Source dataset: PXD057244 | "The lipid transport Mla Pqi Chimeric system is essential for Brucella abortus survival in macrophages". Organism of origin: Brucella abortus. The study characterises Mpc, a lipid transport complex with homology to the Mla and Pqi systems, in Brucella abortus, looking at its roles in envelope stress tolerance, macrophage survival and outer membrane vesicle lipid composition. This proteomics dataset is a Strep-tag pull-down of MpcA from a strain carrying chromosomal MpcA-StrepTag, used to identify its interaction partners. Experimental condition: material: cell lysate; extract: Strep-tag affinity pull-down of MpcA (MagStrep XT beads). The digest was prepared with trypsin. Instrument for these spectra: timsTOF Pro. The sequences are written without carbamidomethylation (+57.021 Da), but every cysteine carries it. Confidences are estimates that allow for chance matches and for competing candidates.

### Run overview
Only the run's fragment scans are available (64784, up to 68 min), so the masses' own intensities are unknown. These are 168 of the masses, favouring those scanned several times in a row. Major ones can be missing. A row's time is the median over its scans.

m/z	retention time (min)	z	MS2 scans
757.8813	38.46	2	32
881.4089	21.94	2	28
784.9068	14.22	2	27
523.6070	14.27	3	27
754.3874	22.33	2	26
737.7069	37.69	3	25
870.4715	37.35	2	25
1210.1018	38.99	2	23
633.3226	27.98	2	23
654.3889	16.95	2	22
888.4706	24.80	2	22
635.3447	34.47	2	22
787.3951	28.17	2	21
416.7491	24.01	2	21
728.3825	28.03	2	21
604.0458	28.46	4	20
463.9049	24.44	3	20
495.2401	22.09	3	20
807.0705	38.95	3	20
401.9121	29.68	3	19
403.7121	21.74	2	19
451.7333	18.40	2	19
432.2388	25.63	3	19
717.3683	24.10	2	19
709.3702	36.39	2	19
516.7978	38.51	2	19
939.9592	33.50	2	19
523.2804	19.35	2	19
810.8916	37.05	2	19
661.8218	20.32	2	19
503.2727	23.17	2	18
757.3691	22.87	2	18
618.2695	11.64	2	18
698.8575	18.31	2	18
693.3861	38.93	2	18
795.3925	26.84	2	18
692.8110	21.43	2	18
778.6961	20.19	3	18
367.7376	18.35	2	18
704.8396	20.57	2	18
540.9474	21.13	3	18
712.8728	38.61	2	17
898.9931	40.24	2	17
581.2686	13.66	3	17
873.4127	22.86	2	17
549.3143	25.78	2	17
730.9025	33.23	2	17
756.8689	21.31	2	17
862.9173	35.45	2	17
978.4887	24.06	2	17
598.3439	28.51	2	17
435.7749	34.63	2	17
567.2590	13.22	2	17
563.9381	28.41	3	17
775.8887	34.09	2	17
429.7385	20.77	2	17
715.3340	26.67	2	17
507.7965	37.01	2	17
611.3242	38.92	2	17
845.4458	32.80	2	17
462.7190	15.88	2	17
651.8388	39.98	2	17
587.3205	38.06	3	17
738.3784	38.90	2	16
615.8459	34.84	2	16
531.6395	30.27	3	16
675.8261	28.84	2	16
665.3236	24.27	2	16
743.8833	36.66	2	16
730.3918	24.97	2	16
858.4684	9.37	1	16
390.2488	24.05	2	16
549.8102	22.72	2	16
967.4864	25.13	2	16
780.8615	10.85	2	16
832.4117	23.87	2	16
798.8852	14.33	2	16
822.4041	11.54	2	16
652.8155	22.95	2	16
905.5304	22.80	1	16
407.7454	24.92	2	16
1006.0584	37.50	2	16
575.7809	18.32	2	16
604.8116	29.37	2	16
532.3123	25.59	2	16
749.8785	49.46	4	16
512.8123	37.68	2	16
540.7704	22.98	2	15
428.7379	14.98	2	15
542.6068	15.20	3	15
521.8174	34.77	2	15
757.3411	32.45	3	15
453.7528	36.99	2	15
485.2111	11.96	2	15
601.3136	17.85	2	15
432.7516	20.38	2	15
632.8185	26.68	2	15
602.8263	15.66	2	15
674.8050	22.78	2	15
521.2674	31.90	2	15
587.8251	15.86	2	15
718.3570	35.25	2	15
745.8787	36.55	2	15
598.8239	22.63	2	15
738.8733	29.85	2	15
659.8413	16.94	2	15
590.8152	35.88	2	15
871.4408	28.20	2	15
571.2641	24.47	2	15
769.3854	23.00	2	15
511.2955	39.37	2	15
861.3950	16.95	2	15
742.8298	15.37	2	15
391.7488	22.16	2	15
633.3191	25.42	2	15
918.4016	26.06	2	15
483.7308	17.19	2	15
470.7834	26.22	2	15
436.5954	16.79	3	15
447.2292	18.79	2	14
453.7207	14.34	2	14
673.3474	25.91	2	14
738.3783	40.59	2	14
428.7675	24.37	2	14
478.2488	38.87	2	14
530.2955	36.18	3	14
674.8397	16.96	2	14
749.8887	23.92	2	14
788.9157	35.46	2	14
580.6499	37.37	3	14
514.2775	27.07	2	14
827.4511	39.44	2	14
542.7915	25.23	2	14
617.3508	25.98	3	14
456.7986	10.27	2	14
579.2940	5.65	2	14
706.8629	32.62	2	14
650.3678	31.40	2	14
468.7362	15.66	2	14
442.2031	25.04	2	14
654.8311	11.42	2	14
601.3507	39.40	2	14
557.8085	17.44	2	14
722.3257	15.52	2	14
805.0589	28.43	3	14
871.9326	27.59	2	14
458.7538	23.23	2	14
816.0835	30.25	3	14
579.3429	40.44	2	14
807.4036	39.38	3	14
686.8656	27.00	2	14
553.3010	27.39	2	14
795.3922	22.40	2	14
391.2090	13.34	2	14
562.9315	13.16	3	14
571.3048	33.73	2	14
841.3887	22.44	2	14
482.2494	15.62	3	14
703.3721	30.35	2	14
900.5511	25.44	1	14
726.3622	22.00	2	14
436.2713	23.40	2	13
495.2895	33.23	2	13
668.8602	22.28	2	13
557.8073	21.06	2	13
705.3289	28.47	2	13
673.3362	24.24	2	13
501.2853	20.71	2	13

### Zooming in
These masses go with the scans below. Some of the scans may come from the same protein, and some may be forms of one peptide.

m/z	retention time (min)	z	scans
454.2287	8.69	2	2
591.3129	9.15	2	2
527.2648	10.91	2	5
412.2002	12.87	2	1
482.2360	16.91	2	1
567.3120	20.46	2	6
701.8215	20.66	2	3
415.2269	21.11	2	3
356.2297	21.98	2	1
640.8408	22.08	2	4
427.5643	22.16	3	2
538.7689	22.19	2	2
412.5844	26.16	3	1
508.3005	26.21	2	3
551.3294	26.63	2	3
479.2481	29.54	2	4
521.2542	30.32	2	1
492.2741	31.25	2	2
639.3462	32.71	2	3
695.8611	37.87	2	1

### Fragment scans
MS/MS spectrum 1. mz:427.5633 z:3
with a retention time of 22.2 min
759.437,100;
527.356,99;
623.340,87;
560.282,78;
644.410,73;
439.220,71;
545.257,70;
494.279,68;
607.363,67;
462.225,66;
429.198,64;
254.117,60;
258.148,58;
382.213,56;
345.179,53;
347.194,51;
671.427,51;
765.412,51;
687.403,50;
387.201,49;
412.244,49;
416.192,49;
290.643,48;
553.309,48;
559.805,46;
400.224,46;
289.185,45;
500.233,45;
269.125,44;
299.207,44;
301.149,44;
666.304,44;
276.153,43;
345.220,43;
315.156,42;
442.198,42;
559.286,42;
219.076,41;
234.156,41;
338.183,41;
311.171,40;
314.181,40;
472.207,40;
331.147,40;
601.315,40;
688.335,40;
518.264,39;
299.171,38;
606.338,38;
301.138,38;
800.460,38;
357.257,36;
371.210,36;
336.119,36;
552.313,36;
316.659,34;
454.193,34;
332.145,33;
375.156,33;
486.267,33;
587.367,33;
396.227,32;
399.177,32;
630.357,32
Peaks accounted for:
258.148,y2-H2O+
276.153,y2+
345.179,b3+
439.220,y3+
545.257,b5+
552.313,y4+
623.340,y5+
Best match: TKDEALALYEK
Certainty: fairly high, 90%

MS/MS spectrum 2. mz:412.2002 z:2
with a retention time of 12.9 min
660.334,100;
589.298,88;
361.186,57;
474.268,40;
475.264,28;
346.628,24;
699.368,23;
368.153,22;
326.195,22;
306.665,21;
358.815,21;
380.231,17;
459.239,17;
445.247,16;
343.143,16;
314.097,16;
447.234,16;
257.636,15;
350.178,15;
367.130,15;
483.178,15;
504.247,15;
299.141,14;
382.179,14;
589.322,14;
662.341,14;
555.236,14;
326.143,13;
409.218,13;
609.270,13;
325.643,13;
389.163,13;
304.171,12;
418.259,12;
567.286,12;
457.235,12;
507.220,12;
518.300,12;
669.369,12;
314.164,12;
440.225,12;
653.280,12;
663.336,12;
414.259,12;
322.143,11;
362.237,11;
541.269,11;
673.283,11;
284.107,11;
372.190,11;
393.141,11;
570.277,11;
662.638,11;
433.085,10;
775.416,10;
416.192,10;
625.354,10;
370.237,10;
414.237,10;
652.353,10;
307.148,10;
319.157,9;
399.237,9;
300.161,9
Peaks accounted for:
322.143,a3+
361.186,y3+
457.235,y4-NH3+
474.268,y4+
589.298,y5+
660.334,y6+
Best match: YADIGER
Certainty: high, 98%

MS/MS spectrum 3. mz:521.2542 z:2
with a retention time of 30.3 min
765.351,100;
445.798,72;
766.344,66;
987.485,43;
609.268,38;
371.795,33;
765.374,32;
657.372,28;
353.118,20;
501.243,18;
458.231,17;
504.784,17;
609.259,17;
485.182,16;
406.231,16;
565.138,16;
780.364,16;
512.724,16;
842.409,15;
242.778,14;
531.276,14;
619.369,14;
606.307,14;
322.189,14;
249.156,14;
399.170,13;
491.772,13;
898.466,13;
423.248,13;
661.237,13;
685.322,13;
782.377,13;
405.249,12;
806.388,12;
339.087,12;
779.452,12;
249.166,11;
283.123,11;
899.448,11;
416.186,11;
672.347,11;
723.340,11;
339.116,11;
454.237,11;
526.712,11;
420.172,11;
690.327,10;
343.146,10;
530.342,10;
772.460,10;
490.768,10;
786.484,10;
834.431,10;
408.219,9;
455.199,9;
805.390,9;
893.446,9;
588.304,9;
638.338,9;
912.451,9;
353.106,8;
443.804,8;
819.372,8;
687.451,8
Peaks accounted for:
249.156,a2+
322.189,y2+
609.259,y5+
690.327,y6-H2O+
765.351,y7+
Best match: YLGVDGDFR
Certainty: fairly high, 90%

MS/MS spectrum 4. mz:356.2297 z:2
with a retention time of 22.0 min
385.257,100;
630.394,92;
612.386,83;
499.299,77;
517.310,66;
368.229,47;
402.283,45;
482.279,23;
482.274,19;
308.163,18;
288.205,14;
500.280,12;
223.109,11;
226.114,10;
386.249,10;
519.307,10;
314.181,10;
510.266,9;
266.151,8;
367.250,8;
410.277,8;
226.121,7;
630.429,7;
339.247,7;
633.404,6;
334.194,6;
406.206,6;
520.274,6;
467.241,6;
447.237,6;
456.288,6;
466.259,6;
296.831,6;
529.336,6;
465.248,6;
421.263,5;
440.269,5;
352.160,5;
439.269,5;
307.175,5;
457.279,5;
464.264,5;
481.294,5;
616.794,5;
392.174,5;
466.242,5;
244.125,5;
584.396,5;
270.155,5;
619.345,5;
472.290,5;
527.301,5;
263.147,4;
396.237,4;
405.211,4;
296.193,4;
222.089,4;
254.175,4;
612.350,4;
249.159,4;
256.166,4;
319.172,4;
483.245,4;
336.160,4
Peaks accounted for:
612.386,y6+
Best match: VAVIPGR
Certainty: low, 60%

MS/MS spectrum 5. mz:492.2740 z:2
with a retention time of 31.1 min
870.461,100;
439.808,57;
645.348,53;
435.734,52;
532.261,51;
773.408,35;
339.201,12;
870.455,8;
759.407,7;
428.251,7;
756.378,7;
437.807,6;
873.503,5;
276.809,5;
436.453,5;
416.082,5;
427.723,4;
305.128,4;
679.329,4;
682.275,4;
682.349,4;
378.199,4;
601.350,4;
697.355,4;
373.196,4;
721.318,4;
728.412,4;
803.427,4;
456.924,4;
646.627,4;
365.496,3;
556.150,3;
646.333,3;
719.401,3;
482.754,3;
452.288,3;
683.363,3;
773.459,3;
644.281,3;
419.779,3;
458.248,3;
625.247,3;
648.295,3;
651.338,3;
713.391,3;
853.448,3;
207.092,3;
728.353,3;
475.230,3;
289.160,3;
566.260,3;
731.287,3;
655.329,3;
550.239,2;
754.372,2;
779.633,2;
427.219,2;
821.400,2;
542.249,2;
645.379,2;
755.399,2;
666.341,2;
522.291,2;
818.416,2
Peaks accounted for:
289.160,y2+
339.201,b3+
427.219,y7-NH3++
435.734,y7++
452.288,b4+
532.261,y4+
645.348,y5+
756.378,y6-NH3+
773.408,y6+
870.461,y7+
Best match: IPQIGWNR
Certainty: high, 99%

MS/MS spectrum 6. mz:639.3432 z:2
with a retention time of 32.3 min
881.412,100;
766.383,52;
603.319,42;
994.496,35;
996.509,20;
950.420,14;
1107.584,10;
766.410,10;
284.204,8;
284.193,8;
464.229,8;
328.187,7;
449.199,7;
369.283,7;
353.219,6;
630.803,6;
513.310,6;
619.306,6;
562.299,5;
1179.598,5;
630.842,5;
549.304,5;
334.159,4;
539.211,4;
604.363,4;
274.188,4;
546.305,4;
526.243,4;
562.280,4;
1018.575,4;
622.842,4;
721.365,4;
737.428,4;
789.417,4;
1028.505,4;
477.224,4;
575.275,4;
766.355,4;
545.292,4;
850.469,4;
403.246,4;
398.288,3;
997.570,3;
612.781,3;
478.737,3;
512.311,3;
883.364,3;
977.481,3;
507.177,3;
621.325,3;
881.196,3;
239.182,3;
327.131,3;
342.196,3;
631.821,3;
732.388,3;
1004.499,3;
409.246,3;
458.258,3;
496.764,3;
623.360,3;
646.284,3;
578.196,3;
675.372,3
Peaks accounted for:
284.193,b3+
512.311,b5+
545.292,y10-H2O++
546.305,y5+
603.319,y6+
630.842,parent-NH3++
675.372,b6+
732.388,b7+
766.383,y7+
881.412,y8+
977.481,y9-NH3+
994.496,y9+
1107.584,y10+
Best match: VAIIDYGSGNLR
Certainty: high, 99%

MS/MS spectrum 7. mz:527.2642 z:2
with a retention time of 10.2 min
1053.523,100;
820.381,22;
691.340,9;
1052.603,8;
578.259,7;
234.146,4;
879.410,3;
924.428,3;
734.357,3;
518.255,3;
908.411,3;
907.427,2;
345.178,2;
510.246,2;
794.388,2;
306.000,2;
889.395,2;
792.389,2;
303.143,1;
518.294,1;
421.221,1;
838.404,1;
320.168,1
Peaks accounted for:
234.146,y2+
303.143,b2-NH3+
320.168,b2+
345.178,y3-H2O+
421.221,a3+
518.255,parent-H2O++
578.259,b4+
691.340,b5+
734.357,y6+
792.389,a6+
820.381,b6+
889.395,b7-H2O+
907.427,b7+
1053.523,parent+
Best match: YREELESK
Certainty: high, 99%

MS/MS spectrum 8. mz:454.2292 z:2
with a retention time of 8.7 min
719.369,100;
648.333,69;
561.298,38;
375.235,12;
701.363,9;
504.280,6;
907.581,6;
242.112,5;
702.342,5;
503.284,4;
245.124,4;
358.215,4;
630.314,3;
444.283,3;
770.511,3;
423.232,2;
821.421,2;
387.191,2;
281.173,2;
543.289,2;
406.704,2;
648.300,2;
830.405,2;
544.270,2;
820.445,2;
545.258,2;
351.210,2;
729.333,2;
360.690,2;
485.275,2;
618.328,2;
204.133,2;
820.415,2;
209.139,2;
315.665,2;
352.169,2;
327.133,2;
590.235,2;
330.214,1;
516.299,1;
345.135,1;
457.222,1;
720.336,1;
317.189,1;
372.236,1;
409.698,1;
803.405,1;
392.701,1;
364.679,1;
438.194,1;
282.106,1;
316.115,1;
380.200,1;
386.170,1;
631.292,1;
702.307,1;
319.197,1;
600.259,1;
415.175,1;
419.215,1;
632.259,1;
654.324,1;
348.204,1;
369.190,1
Peaks accounted for:
242.112,b3-H2O+
245.124,y2-NH3+
315.665,y6-H2O++
375.235,y3+
386.170,b5-H2O+
387.191,internal SGEI
504.280,y4+
543.289,y5-H2O+
544.270,y5-NH3+
561.298,y5+
648.333,y6+
701.363,y7-H2O+
702.342,y7-NH3+
719.369,y7+
820.415,y8+
Best match: STASGEISR
Certainty: high, 99%

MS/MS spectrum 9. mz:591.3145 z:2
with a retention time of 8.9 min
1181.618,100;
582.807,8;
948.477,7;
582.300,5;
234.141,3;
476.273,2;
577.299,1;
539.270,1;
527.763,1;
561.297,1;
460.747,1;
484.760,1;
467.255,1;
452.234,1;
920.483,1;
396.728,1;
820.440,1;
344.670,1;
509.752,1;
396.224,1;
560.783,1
Peaks accounted for:
234.141,y2+
344.670,b5-H2O++
476.273,y4+
509.752,b8-NH3++
577.299,b4+
582.300,parent-H2O++
582.807,parent-NH3++
920.483,a7+
948.477,b7+
1181.618,parent+
Best match: KYREELESK
Certainty: fairly high, 90%

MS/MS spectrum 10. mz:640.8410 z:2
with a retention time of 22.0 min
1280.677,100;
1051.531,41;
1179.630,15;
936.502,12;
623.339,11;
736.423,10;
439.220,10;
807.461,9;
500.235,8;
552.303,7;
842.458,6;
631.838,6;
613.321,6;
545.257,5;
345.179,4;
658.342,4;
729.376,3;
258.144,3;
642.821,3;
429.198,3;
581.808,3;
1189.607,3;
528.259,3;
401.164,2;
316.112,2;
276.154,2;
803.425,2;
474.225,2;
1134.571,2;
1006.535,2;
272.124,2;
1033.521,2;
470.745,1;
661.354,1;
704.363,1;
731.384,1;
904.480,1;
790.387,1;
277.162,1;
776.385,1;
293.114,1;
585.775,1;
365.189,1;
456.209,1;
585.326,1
Same neutral mass as scan 1, at another charge and at about the same time. Shared peaks include that scan's b3+, b5+, y2+, y3+, y4+ and y5+.
Peaks accounted for:
258.144,y2-H2O+
276.154,y2+
293.114,internal YE
316.112,internal DEA
345.179,b3+
365.189,b7++
429.198,internal DEAL
439.220,y3+
456.209,b4-H2O+
474.225,b4+
545.257,b5+
552.303,y4+
581.808,y10-NH3++
623.339,y5+
631.838,parent-H2O++
658.342,b6+
729.376,b7+
736.423,y6+
807.461,y7+
842.458,b8+
936.502,y8+
1033.521,y9-H2O+
1051.531,y9+
1134.571,b10+
1179.630,y10+
1280.677,parent+
Best match: TKDEALALYEK
Certainty: high, 99%

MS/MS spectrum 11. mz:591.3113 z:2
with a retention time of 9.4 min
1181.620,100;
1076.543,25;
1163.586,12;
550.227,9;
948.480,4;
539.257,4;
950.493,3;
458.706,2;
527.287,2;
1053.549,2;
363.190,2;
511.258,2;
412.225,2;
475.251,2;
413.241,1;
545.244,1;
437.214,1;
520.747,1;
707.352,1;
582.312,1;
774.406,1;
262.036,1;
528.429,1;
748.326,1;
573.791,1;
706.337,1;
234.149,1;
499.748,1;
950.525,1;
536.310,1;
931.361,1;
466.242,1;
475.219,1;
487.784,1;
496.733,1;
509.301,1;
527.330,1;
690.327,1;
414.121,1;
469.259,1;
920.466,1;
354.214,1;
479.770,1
Peaks accounted for:
234.149,y2+
363.190,y3+
437.214,y7-NH3++
582.312,parent-H2O++
948.480,b7+
1181.620,parent+
Best match: KYREELESK
Certainty: fairly high, 90%

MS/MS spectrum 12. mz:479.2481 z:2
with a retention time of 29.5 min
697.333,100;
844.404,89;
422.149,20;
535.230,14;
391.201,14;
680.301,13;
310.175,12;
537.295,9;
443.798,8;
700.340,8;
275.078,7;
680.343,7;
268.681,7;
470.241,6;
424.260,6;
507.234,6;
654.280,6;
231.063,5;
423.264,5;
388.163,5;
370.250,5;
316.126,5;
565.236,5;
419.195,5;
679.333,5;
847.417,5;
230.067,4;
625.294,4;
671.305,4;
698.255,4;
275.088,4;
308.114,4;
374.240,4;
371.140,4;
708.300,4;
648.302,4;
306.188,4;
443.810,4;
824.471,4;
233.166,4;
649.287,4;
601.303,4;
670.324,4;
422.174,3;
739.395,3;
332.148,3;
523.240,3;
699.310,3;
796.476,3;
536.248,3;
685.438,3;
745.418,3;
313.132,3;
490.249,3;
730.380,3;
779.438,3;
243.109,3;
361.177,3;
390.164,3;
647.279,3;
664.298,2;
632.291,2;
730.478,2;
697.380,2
Peaks accounted for:
233.166,a2+
275.078,internal CN
310.175,y2+
388.163,internal CNL
422.149,internal FCN
423.264,y3+
470.241,parent-H2O++
507.234,a4+
535.230,b4+
537.295,y4+
680.301,y5-NH3+
697.333,y5+
844.404,y6+
Best match: LFCNLYK
Certainty: high, 99%

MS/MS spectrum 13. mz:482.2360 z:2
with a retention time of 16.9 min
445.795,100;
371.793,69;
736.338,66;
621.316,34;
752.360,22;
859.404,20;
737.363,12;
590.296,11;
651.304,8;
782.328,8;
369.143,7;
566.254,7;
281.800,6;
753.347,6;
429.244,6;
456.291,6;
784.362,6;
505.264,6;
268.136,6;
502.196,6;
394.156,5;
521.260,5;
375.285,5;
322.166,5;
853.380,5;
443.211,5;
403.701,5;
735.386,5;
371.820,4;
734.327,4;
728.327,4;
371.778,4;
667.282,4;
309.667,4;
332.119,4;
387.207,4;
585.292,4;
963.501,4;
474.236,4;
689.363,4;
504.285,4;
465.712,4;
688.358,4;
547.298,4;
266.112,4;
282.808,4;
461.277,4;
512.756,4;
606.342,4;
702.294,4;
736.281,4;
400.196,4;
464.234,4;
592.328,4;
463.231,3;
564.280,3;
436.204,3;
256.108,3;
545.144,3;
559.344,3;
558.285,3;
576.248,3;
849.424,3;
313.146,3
Peaks accounted for:
400.196,y3-NH3+
564.280,y4+
621.316,y5+
736.338,y6+
849.424,y7+
Best match: NIDGFNQR
Certainty: high, 98%

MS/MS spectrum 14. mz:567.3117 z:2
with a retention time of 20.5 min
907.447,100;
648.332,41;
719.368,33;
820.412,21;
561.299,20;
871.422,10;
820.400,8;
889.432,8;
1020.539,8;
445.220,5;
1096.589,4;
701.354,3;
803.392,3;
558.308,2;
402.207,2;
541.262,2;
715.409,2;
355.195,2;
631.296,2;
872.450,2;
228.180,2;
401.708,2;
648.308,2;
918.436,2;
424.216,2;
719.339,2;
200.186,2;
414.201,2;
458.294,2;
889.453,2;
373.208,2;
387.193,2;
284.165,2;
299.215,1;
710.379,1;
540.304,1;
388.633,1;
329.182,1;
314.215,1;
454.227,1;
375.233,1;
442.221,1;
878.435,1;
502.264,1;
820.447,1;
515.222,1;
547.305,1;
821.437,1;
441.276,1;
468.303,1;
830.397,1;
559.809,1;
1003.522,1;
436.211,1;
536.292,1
Relative to scan 8, this peptide measures about 226.16 Da heavier. Recurring here: that scan's y3+, y5+, y6+, y7+ and y8+.
Peaks accounted for:
373.208,internal LSTA
375.233,y3+
401.708,y8-H2O++
445.220,y9-H2O++
454.227,y9++
558.308,parent-H2O++
561.299,y5+
631.296,y6-NH3+
648.332,y6+
701.354,y7-H2O+
719.368,y7+
803.392,y8-NH3+
820.412,y8+
889.432,y9-H2O+
907.447,y9+
1020.539,y10+
Best match: LLSTASGEISR
Certainty: high, 99%

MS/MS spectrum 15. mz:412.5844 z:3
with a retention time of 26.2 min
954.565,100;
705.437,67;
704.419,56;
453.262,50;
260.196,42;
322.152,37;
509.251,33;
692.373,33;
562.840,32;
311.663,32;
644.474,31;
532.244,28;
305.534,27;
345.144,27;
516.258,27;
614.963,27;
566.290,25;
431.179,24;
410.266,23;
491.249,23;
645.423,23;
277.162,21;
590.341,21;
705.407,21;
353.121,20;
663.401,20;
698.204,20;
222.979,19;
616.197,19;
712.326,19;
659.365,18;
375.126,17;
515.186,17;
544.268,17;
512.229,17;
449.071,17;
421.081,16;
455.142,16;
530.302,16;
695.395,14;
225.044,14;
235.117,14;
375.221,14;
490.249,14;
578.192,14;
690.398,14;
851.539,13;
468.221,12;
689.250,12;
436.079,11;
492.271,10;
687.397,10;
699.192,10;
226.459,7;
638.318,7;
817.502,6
Peaks accounted for:
453.262,b8++
590.341,y4-NH3+
687.397,y5-NH3+
704.419,y5+
817.502,y6+
954.565,y7+
Best match: IAPHLPYLRR
Certainty: fairly high, 90%

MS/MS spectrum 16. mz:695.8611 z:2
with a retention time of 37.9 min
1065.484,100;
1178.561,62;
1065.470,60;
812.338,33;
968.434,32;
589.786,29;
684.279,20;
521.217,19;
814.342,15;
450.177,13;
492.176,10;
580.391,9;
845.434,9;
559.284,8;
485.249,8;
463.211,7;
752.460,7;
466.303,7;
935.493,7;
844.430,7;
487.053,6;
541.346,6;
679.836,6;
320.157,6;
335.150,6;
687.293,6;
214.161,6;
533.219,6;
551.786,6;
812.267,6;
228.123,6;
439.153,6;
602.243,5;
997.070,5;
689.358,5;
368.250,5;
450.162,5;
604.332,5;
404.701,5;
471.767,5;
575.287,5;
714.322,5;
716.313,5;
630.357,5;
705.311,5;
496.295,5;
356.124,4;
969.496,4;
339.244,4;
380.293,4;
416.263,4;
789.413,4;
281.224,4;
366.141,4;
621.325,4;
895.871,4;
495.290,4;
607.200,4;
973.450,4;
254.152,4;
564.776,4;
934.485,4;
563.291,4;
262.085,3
Peaks accounted for:
254.152,internal PGV
335.150,y2+
450.177,y3+
521.217,y4+
589.786,y11++
684.279,y5+
812.338,y7+
968.434,y9+
1065.484,y10+
1178.561,y11+
Best match: IVLPGVGAYADCR
Certainty: high, 99%

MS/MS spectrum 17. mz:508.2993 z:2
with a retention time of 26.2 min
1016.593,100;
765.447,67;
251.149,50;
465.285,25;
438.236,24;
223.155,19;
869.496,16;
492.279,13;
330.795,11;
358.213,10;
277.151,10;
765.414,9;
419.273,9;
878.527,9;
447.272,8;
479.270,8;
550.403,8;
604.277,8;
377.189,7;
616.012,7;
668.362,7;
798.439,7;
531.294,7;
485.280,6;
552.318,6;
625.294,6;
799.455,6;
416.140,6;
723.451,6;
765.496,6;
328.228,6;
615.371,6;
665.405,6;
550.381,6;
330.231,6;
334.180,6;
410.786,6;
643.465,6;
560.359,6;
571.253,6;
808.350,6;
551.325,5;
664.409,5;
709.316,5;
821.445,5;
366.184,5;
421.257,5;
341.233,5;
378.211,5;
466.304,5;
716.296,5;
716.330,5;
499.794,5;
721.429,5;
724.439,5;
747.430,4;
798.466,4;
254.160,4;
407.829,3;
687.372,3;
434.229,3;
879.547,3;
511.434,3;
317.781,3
Peaks accounted for:
223.155,a2+
251.149,b2+
334.180,internal LYG
438.236,y4+
447.272,b4-H2O+
465.285,b4+
499.794,parent-NH3++
551.325,y5+
560.359,b5-H2O+
664.409,y6+
747.430,y7-H2O+
765.447,y7+
798.439,b7+
869.496,b8+
878.527,y8+
Best match: HITLLYGAK
Certainty: high, 99%

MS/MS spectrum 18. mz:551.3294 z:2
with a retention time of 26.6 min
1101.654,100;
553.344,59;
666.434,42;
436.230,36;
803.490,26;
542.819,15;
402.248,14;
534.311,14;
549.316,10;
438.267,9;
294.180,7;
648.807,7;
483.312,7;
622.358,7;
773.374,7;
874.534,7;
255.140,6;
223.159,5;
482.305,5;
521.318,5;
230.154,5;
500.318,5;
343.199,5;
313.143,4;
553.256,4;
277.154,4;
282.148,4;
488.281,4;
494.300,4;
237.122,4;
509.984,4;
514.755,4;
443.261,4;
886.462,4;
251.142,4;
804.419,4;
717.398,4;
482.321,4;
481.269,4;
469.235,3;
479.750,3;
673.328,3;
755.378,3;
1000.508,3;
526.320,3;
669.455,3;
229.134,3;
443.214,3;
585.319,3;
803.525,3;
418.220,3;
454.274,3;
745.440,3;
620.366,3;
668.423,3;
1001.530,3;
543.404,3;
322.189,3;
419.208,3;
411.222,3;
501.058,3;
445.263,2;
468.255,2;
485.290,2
Peaks accounted for:
255.140,y2-NH3+
282.148,b3-NH3+
322.189,internal LAH
402.248,y7++
418.220,b4-H2O+
419.208,b4-NH3+
436.230,b4+
482.305,y4+
494.300,y9++
521.318,a5+
542.819,parent-NH3++
549.316,b5+
553.344,y5+
666.434,y6+
717.398,b7+
803.490,y7+
874.534,y8+
1101.654,parent+
Best match: NLAHIAPLPR
Certainty: high, 99%

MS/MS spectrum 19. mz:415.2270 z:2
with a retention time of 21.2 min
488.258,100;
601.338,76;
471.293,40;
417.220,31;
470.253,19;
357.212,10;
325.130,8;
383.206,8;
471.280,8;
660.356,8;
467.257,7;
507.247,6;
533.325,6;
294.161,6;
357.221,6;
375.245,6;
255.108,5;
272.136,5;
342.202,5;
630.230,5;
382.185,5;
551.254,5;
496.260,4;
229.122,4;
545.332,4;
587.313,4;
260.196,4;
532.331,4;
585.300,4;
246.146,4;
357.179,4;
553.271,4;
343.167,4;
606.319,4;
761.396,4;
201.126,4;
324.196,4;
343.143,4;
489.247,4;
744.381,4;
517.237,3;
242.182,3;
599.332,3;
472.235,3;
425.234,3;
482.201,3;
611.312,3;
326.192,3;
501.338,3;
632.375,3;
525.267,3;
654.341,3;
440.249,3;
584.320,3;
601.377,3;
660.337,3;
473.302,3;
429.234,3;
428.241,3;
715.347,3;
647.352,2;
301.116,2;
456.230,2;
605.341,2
Peaks accounted for:
201.126,a2+
229.122,b2+
272.136,y3-NH3+
324.196,b3-H2O+
342.202,b3+
343.167,y4-NH3+
417.220,y5+
470.253,b5+
488.258,y6+
584.320,y7-NH3+
601.338,y7+
Best match: DLLAGAGGR
Certainty: fairly high, 90%

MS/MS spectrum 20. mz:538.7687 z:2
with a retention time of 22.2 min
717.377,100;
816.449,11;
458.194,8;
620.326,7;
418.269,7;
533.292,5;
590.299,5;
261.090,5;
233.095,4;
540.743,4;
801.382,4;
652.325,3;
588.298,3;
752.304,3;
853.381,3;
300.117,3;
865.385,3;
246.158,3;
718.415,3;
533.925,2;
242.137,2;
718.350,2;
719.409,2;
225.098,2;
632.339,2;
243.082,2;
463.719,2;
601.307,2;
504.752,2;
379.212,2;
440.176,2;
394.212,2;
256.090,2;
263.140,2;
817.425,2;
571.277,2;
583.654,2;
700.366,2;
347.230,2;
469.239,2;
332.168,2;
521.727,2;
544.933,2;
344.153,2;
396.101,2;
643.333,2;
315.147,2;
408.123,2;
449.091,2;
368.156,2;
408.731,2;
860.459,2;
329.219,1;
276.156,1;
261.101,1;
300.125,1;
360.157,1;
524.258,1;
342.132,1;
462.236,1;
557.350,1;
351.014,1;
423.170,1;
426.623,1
Peaks accounted for:
233.095,a2+
243.082,b2-H2O+
261.090,b2+
300.117,internal PSD
329.219,y3-H2O+
332.168,a3+
347.230,y3+
360.157,b3+
408.731,y8++
418.269,y4+
533.292,y5+
571.277,internal PSDASL
620.326,y6+
717.377,y7+
816.449,y8+
Best match: EMVPSDASLK
Certainty: high, 99%

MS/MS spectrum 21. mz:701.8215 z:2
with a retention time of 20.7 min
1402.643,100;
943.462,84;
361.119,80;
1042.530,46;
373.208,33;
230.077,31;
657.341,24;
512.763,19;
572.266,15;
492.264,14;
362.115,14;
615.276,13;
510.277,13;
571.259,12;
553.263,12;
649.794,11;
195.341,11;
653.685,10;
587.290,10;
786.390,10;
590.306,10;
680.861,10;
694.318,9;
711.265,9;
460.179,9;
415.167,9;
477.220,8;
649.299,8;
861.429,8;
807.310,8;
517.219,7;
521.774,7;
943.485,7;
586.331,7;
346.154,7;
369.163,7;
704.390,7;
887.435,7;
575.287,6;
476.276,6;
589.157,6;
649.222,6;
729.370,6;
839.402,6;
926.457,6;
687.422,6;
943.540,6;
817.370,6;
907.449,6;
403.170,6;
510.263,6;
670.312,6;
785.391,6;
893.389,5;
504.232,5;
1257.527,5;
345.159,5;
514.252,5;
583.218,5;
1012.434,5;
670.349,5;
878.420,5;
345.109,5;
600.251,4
Peaks accounted for:
230.077,b2+
345.159,internal NMV
361.119,b3+
373.208,y3+
460.179,b4+
492.264,y4-H2O+
510.263,y4+
512.763,y9-H2O++
521.774,y9++
587.290,y10++
600.251,b6-H2O+
657.341,y5+
785.391,y6+
893.389,b8+
943.462,y8+
1012.434,b9-H2O+
1042.530,y9+
1402.643,parent+
Best match: DNMVGTQFHPEK
Certainty: high, 99%

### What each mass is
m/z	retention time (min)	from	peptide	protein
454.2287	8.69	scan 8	STASGEISR	Response regulator (Q57BM0)
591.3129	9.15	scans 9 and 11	KYREELESK	Uroporphyrin-III C-methyltransferase (Q577N7)
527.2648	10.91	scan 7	YREELESK	Uroporphyrin-III C-methyltransferase (Q577N7)
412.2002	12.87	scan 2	YADIGER	Antibiotic acetyltransferase (Q57C94)
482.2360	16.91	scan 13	NIDGFNQR	DNA translocase FtsK (Q57B00)
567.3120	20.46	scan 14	LLSTASGEISR	Response regulator (Q57BM0)
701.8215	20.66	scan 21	DNMVGTQFHPEK	hisH
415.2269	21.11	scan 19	DLLAGAGGR	Uroporphyrin-III C-methyltransferase (Q577N7)
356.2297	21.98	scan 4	VAVIPGR (uncertain)	DNA translocase FtsK (Q57B00), if the peptide is right
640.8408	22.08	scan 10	TKDEALALYEK	Response regulator (Q57BM0)
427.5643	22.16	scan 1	TKDEALALYEK	Response regulator (Q57BM0)
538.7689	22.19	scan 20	EMVPSDASLK	hisH
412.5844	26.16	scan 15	IAPHLPYLRR	Response regulator (Q57BM0)
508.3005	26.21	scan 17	HITLLYGAK	Uroporphyrin-III C-methyltransferase (Q577N7)
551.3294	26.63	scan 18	NLAHIAPLPR	Response regulator (Q57BM0)
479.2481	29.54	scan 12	LFCNLYK	Response regulator (Q57BM0)
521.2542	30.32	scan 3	YLGVDGDFR	Antibiotic acetyltransferase (Q57C94)
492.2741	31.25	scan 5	IPQIGWNR	hisH
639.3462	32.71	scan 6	VAIIDYGSGNLR	hisH
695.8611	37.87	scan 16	IVLPGVGAYADCR	hisH

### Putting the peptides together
- Scans 1, 8, 10, 12, 14, 15 and 18: 6 peptides of Response regulator (BruAb1_1644, Q57BM0). These scans cover residues 7-16, 59-65, 87-96, 126-136 and 172-182 of its 264 residues.
- Scans 2 and 3: 2 peptides of Antibiotic acetyltransferase (BruAb1_1410, Q57C94). These scans cover residues 49-55 and 117-125 of its 229 residues.
- Scans 5, 6, 16, 20 and 21: 5 peptides of Imidazole glycerol phosphate synthase subunit HisH (hisH, Q57AH5). These scans cover residues 3-14, 48-60, 116-133 and 188-199 of its 216 residues.
- Scans 7, 9, 11, 17 and 19: 4 peptides of Uroporphyrin-III C-methyltransferase (BruAb2_0745, Q577N7). These scans cover residues 68-76 and 82-99 of its 116 residues.